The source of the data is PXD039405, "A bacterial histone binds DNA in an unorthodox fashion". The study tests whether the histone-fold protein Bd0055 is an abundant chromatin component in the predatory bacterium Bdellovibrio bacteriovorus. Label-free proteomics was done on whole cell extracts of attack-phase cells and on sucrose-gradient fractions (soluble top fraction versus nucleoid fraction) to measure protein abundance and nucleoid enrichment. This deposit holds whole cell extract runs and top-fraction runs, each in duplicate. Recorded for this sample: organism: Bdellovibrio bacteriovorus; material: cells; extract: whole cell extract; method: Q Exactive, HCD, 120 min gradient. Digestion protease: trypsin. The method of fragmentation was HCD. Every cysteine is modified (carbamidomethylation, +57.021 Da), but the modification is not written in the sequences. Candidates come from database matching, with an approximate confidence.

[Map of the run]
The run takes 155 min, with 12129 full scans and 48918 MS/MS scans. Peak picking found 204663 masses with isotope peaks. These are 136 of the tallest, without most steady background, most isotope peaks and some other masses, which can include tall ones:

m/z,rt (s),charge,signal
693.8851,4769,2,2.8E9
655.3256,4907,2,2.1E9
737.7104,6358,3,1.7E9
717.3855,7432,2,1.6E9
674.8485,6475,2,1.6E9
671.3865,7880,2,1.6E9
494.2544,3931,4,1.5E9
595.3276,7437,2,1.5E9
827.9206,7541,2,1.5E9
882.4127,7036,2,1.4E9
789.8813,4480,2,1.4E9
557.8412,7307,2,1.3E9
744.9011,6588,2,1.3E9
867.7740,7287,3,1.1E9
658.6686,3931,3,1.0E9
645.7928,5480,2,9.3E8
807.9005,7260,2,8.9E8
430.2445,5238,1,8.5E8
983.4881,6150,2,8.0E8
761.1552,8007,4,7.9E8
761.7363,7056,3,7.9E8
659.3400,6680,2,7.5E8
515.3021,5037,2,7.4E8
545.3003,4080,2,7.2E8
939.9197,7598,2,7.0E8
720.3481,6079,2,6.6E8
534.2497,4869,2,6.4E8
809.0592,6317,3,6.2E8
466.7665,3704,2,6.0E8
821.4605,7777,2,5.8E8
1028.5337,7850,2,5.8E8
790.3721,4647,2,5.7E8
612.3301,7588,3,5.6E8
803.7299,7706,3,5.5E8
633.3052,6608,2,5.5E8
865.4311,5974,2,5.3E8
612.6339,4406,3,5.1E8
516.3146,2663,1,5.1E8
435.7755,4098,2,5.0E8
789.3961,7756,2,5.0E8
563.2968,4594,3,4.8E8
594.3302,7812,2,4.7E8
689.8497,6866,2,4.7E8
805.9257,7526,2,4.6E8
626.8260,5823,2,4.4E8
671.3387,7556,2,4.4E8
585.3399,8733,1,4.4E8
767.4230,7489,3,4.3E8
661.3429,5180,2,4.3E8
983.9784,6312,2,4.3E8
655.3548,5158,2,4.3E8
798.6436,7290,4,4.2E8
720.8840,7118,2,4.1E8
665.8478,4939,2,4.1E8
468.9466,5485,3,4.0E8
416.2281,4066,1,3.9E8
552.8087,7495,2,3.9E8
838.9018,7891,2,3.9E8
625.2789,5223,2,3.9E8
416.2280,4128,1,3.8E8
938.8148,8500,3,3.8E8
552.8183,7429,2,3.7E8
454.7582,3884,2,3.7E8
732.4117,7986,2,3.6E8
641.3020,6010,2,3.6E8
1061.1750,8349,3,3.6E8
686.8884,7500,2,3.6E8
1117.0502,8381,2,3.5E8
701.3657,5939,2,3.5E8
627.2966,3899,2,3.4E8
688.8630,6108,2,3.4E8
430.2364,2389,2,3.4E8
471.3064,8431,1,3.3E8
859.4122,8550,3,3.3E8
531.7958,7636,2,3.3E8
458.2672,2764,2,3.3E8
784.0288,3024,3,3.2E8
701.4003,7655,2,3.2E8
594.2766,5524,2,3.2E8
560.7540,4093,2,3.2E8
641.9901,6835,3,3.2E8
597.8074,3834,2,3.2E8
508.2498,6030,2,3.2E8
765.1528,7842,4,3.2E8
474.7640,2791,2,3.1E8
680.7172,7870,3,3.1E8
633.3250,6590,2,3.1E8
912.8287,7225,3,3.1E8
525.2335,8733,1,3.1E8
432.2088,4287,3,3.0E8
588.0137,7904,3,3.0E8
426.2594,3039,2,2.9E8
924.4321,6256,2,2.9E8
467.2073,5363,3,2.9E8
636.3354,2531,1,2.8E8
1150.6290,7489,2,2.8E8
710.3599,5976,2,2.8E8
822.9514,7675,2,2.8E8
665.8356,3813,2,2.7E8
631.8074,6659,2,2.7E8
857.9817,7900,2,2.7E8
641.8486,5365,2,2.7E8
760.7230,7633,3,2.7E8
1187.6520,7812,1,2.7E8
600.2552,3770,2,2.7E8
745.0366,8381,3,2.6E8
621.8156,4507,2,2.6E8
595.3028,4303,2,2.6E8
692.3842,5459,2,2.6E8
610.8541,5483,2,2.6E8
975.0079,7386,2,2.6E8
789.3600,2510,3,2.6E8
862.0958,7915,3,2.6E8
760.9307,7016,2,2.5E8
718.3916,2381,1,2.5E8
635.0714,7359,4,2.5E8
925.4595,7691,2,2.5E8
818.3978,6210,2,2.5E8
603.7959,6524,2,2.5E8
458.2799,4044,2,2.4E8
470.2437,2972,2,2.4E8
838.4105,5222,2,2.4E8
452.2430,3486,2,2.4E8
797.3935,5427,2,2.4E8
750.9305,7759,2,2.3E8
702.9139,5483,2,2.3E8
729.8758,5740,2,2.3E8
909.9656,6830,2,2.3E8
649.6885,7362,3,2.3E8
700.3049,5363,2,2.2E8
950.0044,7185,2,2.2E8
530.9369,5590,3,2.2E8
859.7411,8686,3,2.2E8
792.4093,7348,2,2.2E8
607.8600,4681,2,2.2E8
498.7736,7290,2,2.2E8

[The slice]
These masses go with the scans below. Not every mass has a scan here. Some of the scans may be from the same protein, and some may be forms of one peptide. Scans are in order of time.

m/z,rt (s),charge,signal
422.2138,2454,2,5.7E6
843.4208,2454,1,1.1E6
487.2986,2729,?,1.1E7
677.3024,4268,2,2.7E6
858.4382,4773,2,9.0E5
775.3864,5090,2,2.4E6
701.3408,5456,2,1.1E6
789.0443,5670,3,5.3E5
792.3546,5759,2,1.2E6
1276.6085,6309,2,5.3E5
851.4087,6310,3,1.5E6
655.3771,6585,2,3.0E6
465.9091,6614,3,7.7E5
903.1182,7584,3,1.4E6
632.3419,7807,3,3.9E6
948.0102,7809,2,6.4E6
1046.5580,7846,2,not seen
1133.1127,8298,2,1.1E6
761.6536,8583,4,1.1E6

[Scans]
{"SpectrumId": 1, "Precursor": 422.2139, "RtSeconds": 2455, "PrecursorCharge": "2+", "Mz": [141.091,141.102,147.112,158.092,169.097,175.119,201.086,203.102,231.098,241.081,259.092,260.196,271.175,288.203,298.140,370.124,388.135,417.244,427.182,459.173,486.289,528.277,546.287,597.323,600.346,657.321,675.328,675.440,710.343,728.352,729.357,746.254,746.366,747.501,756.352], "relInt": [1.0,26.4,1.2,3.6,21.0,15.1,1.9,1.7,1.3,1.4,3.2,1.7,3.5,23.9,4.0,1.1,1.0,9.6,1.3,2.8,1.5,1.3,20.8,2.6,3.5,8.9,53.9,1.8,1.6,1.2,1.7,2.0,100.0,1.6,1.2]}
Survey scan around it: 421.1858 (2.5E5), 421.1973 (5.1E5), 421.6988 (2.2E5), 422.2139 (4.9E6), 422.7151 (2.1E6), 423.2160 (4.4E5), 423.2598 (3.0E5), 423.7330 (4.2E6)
Potential peptides:
* PAEEELR (confidence 90%)
Assigned peaks:
141.102,a2
158.092,y1-NH3
169.097,b2
175.119,y1
201.086,internal-AE
231.098,internal-EE-CO
241.081,internal-EE-H2O
259.092,internal-EE
271.175,y2-NH3
288.203,y2
298.140,b3
370.124,internal-EEE-H2O
388.135,internal-EEE
417.244,y3
427.182,b4
459.173,internal-AEEE
528.277,y4-H2O
546.287,y4
657.321,y5-H2O
675.328,y5
728.352,y6-H2O
746.366,y6

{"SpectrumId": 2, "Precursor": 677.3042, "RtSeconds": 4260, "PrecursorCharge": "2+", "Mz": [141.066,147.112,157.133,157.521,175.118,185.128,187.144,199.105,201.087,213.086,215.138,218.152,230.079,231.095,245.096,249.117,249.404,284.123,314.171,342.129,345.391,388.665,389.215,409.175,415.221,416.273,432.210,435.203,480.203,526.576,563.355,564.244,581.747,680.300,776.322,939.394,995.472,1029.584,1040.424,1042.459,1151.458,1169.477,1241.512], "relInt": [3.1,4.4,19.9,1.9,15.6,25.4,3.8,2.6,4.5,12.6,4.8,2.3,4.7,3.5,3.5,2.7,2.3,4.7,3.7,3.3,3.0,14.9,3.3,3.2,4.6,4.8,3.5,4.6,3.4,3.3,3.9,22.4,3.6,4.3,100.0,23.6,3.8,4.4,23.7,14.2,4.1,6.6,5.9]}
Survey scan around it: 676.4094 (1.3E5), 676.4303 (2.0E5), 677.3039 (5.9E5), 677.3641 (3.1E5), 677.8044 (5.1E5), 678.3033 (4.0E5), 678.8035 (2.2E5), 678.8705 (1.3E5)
Potential peptides:
* LAETYPDEMER (confidence 99%)
Protein: N-acetyltransferase domain-containing protein (Bd0206, Q6MR88)
Assigned peaks:
157.133,a2
175.118,y1
185.128,b2
201.087,internal-AE
213.086,internal-PD
314.171,b3
342.129,internal-PDE
388.665,y6++
415.221,b4
435.203,y3
564.244,y4
776.322,y6
939.394,y7
1040.424,y8
1151.458,y9-H2O
1169.477,y9

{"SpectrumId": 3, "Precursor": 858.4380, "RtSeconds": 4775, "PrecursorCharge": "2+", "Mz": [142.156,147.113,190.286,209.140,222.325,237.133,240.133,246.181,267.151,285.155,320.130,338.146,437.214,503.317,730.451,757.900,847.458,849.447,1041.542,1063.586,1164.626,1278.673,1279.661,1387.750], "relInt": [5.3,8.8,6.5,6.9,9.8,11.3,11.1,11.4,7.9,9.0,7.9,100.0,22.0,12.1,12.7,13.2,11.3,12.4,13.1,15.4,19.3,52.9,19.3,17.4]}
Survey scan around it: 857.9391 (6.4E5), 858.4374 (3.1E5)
Potential peptides: not identified

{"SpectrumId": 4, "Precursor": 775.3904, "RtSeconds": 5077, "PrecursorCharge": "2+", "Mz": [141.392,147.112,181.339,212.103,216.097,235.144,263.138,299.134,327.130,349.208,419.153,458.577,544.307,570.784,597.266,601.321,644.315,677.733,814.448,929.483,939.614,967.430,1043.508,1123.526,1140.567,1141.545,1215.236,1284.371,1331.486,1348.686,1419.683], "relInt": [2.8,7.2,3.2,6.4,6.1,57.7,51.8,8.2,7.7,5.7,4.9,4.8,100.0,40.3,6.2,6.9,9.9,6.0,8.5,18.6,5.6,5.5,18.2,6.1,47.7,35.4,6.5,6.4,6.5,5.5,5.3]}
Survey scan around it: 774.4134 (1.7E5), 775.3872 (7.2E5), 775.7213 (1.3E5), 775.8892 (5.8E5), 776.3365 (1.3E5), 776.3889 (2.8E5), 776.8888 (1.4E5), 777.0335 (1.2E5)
Potential peptides:
* VYFPNDNGVPNSVK (confidence 90%)
Protein: N-acetyltransferase domain-containing protein (Bd0206, Q6MR88)
Assigned peaks:
147.112,y1
212.103,internal-PN
235.144,a2
263.138,b2
299.134,internal-PNS
327.130,internal-PND
544.307,y5
570.784,y11++
644.315,y12++
1043.508,y10
1123.526,y11-NH3
1140.567,y11

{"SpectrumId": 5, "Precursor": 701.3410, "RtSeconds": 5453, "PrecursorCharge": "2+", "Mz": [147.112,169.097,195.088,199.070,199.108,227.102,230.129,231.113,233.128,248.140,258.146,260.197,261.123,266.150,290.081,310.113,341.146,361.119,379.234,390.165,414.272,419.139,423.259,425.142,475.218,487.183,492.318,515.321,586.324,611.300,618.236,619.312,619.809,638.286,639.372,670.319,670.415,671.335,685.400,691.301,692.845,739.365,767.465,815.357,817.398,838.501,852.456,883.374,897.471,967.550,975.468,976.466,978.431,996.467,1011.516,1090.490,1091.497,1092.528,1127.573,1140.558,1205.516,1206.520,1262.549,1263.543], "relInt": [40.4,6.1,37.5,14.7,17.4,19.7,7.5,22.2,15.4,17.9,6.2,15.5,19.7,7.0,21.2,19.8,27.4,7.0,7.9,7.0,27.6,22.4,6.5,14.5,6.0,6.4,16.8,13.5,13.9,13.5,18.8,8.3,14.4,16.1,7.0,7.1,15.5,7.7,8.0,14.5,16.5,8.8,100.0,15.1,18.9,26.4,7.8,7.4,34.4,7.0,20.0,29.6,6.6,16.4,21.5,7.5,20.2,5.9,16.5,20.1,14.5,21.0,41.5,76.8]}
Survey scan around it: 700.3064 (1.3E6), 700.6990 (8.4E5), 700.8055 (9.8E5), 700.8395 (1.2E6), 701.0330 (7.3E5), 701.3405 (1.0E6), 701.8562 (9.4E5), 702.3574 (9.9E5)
Potential peptides:
* YPENPDVYYIK as its M+1 isotope (confidence 99%)
Protein: Signal peptidase I (lepB, Q6MPK0)
Assigned peaks:
147.112,y1
233.128,a2
260.197,y2
261.123,b2
341.146,internal-PEN
390.165,b3
423.259,y3
475.218,internal-PDVY
487.183,b4-NH3
586.324,y4
619.312,y10++
619.809,y10++ iso1
638.286,internal-PDVYY
815.357,b7
897.471,y7
1011.516,y8
1140.558,y9

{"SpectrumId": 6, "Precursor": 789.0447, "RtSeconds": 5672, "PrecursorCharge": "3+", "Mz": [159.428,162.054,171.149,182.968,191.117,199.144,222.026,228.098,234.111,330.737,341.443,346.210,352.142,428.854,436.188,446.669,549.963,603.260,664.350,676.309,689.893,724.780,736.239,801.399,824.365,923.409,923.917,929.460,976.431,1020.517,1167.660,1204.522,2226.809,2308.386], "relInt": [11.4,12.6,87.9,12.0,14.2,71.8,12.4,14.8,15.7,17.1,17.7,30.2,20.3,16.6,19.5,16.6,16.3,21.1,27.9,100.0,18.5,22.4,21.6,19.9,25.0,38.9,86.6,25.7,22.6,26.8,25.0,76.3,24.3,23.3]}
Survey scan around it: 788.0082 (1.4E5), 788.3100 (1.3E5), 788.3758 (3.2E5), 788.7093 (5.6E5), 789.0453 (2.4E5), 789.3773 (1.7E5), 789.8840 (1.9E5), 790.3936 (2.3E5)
Potential peptides:
* VVFATPTGSEAVCDQHMLTGSR as its M+2 isotope (confidence 90%)
Protein: ThiJ/PfpI family protein (pfpI, Q6MPC7)
Assigned peaks:
171.149,a2
199.144,b2
346.210,b3
664.350,y6
801.399,y7
824.365,y15++
923.409,y17++
923.917,y17++ iso1
929.460,y8
1204.522,y10

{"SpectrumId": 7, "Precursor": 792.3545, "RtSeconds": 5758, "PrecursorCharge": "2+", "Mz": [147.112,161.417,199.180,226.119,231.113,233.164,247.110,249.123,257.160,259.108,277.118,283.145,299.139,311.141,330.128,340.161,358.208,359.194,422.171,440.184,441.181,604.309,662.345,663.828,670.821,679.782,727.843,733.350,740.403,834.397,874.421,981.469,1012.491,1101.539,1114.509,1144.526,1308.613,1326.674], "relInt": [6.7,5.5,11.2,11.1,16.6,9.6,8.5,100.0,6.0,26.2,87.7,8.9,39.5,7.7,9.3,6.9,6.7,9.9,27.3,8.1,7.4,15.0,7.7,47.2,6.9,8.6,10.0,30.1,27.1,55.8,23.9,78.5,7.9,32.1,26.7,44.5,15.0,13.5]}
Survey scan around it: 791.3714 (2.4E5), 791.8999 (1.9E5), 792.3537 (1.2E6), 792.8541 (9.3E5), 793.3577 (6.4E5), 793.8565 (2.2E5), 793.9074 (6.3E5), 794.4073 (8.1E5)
Potential peptides:
* EFYYFTENNTQK (confidence 99%)
Protein: Signal peptidase I (lepB, Q6MPK0)
Assigned peaks:
147.112,y1
249.123,a2
257.160,y2-H2O
259.108,b2-H2O
277.118,b2
283.145,internal-FY-CO
311.141,internal-FY
358.208,y3-H2O
359.194,y3-NH3
422.171,b3-H2O
440.184,b3
604.309,y5
727.843,y11++
733.350,y6
834.397,y7
981.469,y8
1144.526,y9

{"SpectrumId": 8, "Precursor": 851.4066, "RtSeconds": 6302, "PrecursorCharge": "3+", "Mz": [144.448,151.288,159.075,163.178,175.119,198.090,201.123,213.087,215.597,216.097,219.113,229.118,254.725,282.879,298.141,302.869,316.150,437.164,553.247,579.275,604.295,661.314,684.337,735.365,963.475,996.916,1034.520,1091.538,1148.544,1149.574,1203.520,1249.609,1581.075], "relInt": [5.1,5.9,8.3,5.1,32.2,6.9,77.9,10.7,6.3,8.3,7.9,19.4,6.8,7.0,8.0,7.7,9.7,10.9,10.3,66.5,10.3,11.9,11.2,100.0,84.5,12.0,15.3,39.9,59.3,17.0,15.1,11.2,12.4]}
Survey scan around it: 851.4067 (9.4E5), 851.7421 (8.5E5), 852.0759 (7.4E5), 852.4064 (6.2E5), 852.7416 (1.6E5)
Potential peptides:
* DLSSNTQALTGTNTGGAIDGVSTTDR (confidence 90%)
Protein: Ferrienterobactin receptor (fepA, P05825, Escherichia coli)
Assigned peaks:
159.075,internal-TG
175.119,y1
198.090,internal-NT-H2O
201.123,a2
216.097,internal-NT
229.118,b2
298.141,b3-H2O
316.150,b3
579.275,y5
661.314,y6-NH3
735.365,y7
963.475,y9
1034.520,y10
1091.538,y11
1148.544,y12
1249.609,y13

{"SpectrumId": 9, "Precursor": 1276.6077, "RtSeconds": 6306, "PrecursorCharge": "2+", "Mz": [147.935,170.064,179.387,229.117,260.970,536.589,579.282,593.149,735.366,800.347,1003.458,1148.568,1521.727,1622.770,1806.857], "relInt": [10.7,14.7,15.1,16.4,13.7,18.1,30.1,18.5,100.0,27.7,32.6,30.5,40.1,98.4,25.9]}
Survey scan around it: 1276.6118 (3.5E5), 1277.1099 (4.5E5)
The same neutral mass as scan 8, at another charge and at about the same time. Recurring here: scan 8's b2, y5, y7 and y12.
Potential peptides:
* DLSSNTQALTGTNTGGAIDGVSTTDR (confidence 90%)
Protein: Ferrienterobactin receptor (fepA, P05825, Escherichia coli)
Assigned peaks:
229.117,b2
579.282,y5
735.366,y7
800.347,b8-NH3
1148.568,y12
1521.727,y16
1622.770,y17
1806.857,y19

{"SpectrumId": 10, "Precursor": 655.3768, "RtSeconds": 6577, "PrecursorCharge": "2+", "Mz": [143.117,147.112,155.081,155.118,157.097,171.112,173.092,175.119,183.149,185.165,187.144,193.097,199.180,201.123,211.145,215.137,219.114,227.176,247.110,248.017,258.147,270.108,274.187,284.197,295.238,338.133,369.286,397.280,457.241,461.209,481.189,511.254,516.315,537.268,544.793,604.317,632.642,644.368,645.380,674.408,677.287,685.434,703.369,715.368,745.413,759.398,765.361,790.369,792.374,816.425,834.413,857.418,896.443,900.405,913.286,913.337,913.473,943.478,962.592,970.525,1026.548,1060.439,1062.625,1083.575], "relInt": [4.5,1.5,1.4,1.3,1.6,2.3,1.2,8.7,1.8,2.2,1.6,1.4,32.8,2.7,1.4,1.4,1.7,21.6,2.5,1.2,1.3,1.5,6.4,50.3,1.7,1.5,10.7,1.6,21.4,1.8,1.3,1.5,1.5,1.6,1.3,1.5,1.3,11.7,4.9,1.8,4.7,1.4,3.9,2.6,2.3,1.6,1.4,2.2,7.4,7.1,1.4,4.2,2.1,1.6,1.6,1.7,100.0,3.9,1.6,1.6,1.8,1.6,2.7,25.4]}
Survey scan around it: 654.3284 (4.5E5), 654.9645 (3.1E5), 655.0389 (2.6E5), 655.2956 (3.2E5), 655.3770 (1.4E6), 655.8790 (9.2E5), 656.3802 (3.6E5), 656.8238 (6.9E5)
Potential peptides:
* LIGLPGDQIEVR (confidence 99%)
Protein: Signal peptidase I (lepB, Q6MPK0)
Assigned peaks:
143.117,internal-IG-CO
155.081,internal-PG
171.112,internal-IG
175.119,y1
183.149,internal-LP-CO
199.180,a2
211.145,internal-LP
227.176,b2
270.108,internal-PGD
274.187,y2
284.197,b3
369.286,a4
397.280,b4
457.241,y8++
511.254,internal-PGDQI
516.315,y4
644.368,y5
759.398,y6
816.425,y7
896.443,y8-NH3
913.473,y8
1026.548,y9
1083.575,y10

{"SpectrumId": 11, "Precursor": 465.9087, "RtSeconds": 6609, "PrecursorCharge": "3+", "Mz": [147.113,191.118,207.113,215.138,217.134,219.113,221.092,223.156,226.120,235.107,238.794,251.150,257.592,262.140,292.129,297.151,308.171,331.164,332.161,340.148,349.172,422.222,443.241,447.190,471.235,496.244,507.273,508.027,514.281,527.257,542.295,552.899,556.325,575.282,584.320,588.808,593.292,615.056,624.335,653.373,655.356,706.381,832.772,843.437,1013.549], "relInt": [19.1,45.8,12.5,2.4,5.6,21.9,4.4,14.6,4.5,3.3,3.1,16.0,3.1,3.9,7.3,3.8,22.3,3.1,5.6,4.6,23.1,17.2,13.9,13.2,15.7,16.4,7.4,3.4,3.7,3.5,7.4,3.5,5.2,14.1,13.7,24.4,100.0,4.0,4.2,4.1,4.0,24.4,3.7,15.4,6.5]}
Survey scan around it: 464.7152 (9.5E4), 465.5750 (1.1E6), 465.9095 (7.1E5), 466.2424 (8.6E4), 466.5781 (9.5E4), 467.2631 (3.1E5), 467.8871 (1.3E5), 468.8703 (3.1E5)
Potential peptides:
* FAYGLHIPFSDK as its M+1 isotope (confidence 99%)
Protein: Signal peptidase I (lepB, Q6MPK0)
Assigned peaks:
147.113,y1
191.118,a2
207.113,internal-AY-CO
219.113,b2
221.092,internal-YG
223.156,internal-LH-CO
235.107,internal-AY
251.150,internal-LH
262.140,y2
292.129,internal-AYG
297.151,y5++
308.171,internal-GLH
331.164,y3-H2O
332.161,internal-PFS
349.172,y3
422.222,y7++
447.190,internal-PFSD
471.235,internal-YGLH
496.244,y4
507.273,y9++
575.282,y5-H2O
588.808,y10++
593.292,y5
624.335,y11++
706.381,y6
843.437,y7
1013.549,y9

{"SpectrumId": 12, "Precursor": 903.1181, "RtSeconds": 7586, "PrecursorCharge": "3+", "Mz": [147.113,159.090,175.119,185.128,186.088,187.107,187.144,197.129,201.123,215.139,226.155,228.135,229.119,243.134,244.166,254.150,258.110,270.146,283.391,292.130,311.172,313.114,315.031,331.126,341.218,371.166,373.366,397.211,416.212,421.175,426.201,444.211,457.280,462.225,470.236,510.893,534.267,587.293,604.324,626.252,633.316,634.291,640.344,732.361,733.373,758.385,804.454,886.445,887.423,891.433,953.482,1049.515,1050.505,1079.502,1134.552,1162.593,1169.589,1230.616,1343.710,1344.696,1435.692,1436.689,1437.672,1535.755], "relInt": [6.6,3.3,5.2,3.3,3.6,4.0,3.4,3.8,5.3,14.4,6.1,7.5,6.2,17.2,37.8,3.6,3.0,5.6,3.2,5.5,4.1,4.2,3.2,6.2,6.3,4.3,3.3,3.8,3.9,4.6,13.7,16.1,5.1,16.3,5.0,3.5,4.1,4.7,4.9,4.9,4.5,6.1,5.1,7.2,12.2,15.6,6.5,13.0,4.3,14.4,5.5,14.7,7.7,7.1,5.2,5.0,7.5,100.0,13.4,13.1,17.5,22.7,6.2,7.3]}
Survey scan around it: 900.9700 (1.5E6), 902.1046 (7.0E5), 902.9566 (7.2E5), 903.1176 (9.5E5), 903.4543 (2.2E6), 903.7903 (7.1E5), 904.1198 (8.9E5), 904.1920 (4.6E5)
Potential peptides:
* IEAGYVAVGQNAVGTDLYQWDNVPK (confidence 90%)
Protein: Ferrienterobactin receptor (fepA, P05825, Escherichia coli)
Assigned peaks:
147.113,y1
159.090,imm W
215.139,a2
226.155,y2-H2O
228.135,internal-AVG
243.134,b2
244.166,y2
258.110,internal-EAG
292.130,internal-AGY
311.172,internal-NVP
371.166,internal-GQNA
421.175,internal-EAGY
426.201,internal-DNVP
457.280,y4
633.316,b6
758.385,y6
886.445,y7
1049.515,y8
1162.593,y9
1435.692,y12
1436.689,y12 iso1

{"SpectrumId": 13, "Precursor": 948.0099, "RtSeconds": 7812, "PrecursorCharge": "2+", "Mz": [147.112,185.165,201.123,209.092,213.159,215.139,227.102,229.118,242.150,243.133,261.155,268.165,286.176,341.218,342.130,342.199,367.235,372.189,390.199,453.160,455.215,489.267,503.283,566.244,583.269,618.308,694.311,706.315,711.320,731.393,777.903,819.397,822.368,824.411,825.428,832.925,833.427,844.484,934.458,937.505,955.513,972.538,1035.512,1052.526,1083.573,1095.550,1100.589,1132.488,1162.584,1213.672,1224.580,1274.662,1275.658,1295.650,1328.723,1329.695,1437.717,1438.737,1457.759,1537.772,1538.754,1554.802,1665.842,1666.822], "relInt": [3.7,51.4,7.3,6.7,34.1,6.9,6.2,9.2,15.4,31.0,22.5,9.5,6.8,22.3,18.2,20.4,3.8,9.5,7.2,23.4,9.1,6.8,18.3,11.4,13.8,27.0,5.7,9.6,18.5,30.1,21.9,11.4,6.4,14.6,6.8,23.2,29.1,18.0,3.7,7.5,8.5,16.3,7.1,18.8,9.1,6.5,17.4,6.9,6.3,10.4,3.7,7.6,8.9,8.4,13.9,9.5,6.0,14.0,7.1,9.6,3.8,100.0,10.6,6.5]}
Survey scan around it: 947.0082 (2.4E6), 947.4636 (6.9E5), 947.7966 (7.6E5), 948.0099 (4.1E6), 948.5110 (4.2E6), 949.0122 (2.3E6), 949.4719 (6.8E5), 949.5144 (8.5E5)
Potential peptides:
* VIQPEDLQQILDLENK (confidence 99%)
Protein: N-acetyltransferase domain-containing protein (Bd0206, Q6MR88)
Assigned peaks:
147.112,y1
185.165,a2
201.123,internal-DL-CO
209.092,internal-PE-H2O
213.159,b2
215.139,internal-LE-CO
227.102,internal-PE
229.118,internal-DL
242.150,internal-IQ
243.133,internal-LE
261.155,y2
341.218,b3
342.130,internal-PED
342.199,internal-ILD
372.189,y3-H2O
390.199,y3
455.215,internal-PEDL
503.283,y4
583.269,internal-PEDLQ
618.308,y5
731.393,y6
777.903,y13++
832.925,y14-H2O++
833.427,y14-NH3++
844.484,y7
955.513,y8-NH3
972.538,y8
1083.573,y9-NH3
1100.589,y9
1213.672,y10
1328.723,y11
1457.759,y12
1537.772,y13-NH3
1554.802,y13
1665.842,y14-NH3

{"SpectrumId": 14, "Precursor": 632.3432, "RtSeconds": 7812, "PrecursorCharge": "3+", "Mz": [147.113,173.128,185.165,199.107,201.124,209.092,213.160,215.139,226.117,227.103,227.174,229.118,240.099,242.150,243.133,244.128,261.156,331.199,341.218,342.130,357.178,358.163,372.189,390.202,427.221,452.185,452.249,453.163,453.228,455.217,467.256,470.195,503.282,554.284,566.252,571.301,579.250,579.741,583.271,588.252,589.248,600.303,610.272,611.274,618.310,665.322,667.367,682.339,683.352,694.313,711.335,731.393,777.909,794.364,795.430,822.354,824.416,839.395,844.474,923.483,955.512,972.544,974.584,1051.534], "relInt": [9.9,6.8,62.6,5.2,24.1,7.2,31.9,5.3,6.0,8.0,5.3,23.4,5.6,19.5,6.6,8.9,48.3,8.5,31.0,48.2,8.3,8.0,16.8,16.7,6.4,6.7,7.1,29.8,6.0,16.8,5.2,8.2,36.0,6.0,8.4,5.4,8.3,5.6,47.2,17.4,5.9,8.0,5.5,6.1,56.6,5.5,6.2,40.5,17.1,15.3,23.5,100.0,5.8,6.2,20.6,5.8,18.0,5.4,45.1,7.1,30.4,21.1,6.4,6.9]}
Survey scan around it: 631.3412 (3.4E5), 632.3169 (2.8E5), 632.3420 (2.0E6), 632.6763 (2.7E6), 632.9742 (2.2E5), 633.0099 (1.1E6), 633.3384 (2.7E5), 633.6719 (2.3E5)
The same neutral mass as scan 13, at another charge and at about the same time. Shared peaks include that scan's y2, y3, y4, y5, y6, y7, y8 and y13++.
Potential peptides:
* VIQPEDLQQILDLENK (confidence 99%)
Protein: N-acetyltransferase domain-containing protein (Bd0206, Q6MR88)
Assigned peaks:
147.113,y1
185.165,a2
199.107,internal-PE-CO
201.124,internal-DL-CO
209.092,internal-PE-H2O
213.160,b2
215.139,internal-LE-CO
226.117,internal-QP
227.103,internal-PE
227.174,internal-IL
229.118,internal-DL
242.150,internal-IQ
243.133,internal-LE
244.128,y2-NH3
261.156,y2
341.218,b3
342.130,internal-PED
357.178,internal-DLQ
358.163,internal-EDL
372.189,y3-H2O
390.202,y3
455.217,internal-PEDL
503.282,y4
583.271,internal-PEDLQ
600.303,y5-H2O
618.310,y5
665.322,b6-NH3
682.339,b6
711.335,internal-PEDLQQ
731.393,y6
777.909,y13++
795.430,b7
844.474,y7
923.483,b8
955.512,y8-NH3
972.544,y8
1051.534,b9

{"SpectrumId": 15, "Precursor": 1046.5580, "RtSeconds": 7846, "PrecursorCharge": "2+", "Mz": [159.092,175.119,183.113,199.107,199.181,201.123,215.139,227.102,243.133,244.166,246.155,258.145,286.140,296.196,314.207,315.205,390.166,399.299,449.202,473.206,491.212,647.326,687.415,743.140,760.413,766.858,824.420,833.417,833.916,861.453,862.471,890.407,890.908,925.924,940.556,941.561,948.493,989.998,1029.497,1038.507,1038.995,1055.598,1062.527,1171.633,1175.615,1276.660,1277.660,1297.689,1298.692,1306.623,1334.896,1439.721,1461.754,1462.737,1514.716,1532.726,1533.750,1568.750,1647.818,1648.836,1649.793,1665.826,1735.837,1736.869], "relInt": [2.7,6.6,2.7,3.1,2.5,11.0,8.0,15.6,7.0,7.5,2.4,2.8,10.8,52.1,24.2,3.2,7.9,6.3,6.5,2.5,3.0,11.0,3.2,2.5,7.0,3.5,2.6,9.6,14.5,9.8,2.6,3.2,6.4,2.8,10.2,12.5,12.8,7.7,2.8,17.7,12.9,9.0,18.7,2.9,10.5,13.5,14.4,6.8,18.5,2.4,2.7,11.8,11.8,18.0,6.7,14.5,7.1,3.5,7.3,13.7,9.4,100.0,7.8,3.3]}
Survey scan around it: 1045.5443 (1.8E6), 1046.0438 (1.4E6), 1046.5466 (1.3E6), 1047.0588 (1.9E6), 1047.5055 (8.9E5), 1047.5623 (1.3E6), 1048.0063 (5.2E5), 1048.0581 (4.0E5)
Potential peptides:
* LSIIPEYTLNSTLSWQAR (confidence 99%)
Protein: Ferrienterobactin receptor (fepA, P05825, Escherichia coli)
Assigned peaks:
159.092,imm W
175.119,y1
183.113,b2-H2O
199.107,internal-PE-CO
201.123,b2
215.139,internal-TL
227.102,internal-PE
246.155,y2
296.196,b3-H2O
314.207,b3
390.166,internal-PEY
491.212,internal-PEYT
647.326,y5
760.413,y6
824.420,y14-H2O++
833.417,y14++
833.916,y14++ iso1
861.453,y7
948.493,y8
989.998,y17++
1062.527,y9
1175.615,y10
1276.660,y11
1277.660,y11 iso1
1439.721,y12
1568.750,y13
1647.818,y14-H2O
1665.826,y14

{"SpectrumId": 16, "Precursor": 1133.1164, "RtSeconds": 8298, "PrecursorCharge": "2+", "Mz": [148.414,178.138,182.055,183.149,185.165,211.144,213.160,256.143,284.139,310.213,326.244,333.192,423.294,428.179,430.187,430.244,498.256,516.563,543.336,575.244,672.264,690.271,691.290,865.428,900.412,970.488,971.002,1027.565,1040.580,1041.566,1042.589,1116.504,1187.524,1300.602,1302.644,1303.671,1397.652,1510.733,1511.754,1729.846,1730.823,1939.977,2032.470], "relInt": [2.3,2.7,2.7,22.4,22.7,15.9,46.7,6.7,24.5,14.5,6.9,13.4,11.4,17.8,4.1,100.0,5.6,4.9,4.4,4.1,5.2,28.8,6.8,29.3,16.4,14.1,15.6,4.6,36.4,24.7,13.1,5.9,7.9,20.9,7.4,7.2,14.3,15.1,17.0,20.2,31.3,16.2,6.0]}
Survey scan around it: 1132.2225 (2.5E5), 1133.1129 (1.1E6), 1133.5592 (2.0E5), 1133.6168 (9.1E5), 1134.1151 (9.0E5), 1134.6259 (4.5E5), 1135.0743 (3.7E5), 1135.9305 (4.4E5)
Potential peptides:
* VLIPLPSQDFDPTEVAIPWK (confidence 90%)
Protein: ThiJ/PfpI family protein (pfpI, Q6MPC7)
Assigned peaks:
183.149,internal-IP-CO
185.165,a2
211.144,internal-IP
213.160,b2
256.143,internal-PW-CO
284.139,internal-PW
326.244,b3
333.192,y2
423.294,b4
428.179,internal-PSQD
430.244,y3
498.256,internal-PTEVA
543.336,y4
575.244,internal-PSQDF
690.271,internal-PSQDFD
865.428,y15++
970.488,y17++
1040.580,y9
1729.846,y15
1939.977,y17

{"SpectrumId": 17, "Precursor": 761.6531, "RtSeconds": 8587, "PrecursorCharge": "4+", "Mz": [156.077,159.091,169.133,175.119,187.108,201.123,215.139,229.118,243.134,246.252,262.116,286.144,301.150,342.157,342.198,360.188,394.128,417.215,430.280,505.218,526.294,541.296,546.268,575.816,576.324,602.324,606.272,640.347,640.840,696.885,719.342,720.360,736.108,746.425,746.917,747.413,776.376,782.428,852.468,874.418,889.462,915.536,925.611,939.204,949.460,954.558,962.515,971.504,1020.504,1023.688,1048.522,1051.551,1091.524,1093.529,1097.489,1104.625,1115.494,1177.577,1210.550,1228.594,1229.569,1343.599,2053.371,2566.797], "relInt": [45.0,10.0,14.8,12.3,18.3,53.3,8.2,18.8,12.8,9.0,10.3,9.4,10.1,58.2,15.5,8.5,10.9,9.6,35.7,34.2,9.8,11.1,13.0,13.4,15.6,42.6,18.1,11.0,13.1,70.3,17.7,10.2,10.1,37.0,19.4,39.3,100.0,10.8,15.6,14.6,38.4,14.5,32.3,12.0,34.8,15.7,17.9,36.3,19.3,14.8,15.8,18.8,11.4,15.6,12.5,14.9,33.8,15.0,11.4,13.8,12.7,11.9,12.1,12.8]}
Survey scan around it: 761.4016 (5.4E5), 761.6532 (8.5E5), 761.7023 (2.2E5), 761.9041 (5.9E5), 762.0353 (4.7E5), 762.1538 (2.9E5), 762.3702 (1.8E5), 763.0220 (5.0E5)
Potential peptides: unknown

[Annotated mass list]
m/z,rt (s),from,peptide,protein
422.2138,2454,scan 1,PAEEELR,-
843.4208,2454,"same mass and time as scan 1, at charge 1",PAEEELR,-
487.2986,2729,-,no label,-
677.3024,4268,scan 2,LAETYPDEMER,N-acetyltransferase domain-containing protein (Q6MR88)
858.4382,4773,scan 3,no label,-
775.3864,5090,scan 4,VYFPNDNGVPNSVK,N-acetyltransferase domain-containing protein (Q6MR88)
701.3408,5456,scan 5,YPENPDVYYIK as its M+1 isotope,lepB
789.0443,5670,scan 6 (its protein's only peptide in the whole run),VVFATPTGSEAVCDQHMLTGSR as its M+2 isotope,pfpI (rests on one peptide)
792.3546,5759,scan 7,EFYYFTENNTQK,lepB
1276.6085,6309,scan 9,DLSSNTQALTGTNTGGAIDGVSTTDR,fepA
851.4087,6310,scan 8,DLSSNTQALTGTNTGGAIDGVSTTDR,fepA
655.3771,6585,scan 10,LIGLPGDQIEVR,lepB
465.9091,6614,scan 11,FAYGLHIPFSDK as its M+1 isotope,lepB
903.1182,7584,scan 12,IEAGYVAVGQNAVGTDLYQWDNVPK,fepA
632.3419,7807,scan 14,VIQPEDLQQILDLENK,N-acetyltransferase domain-containing protein (Q6MR88)
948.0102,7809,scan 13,VIQPEDLQQILDLENK,N-acetyltransferase domain-containing protein (Q6MR88)
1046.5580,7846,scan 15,LSIIPEYTLNSTLSWQAR,fepA
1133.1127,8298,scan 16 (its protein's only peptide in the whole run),VLIPLPSQDFDPTEVAIPWK,pfpI (rests on one peptide)
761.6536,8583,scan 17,no label,-

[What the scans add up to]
- Scans 2, 4, 13 and 14: 3 peptides of N-acetyltransferase domain-containing protein (Bd0206, Q6MR88). These scans cover residues 7-22, 24-34 and 119-132 of its 151 residues.
- Scans 5, 7, 10 and 11: 4 peptides of Signal peptidase I (lepB, Q6MPK0). These scans cover residues 61-72, 90-100, 102-113 and 138-149 of its 235 residues.
- Scans 6 and 16: 2 peptides of ThiJ/PfpI family protein (pfpI, Q6MPC7). These scans cover residues 12-31 and 40-61 of its 256 residues.
- Scans 8, 9, 12 and 15: 3 peptides of Ferrienterobactin receptor (fepA, P05825, Escherichia coli). These scans cover residues 398-423, 558-582 and 621-638 of its 746 residues.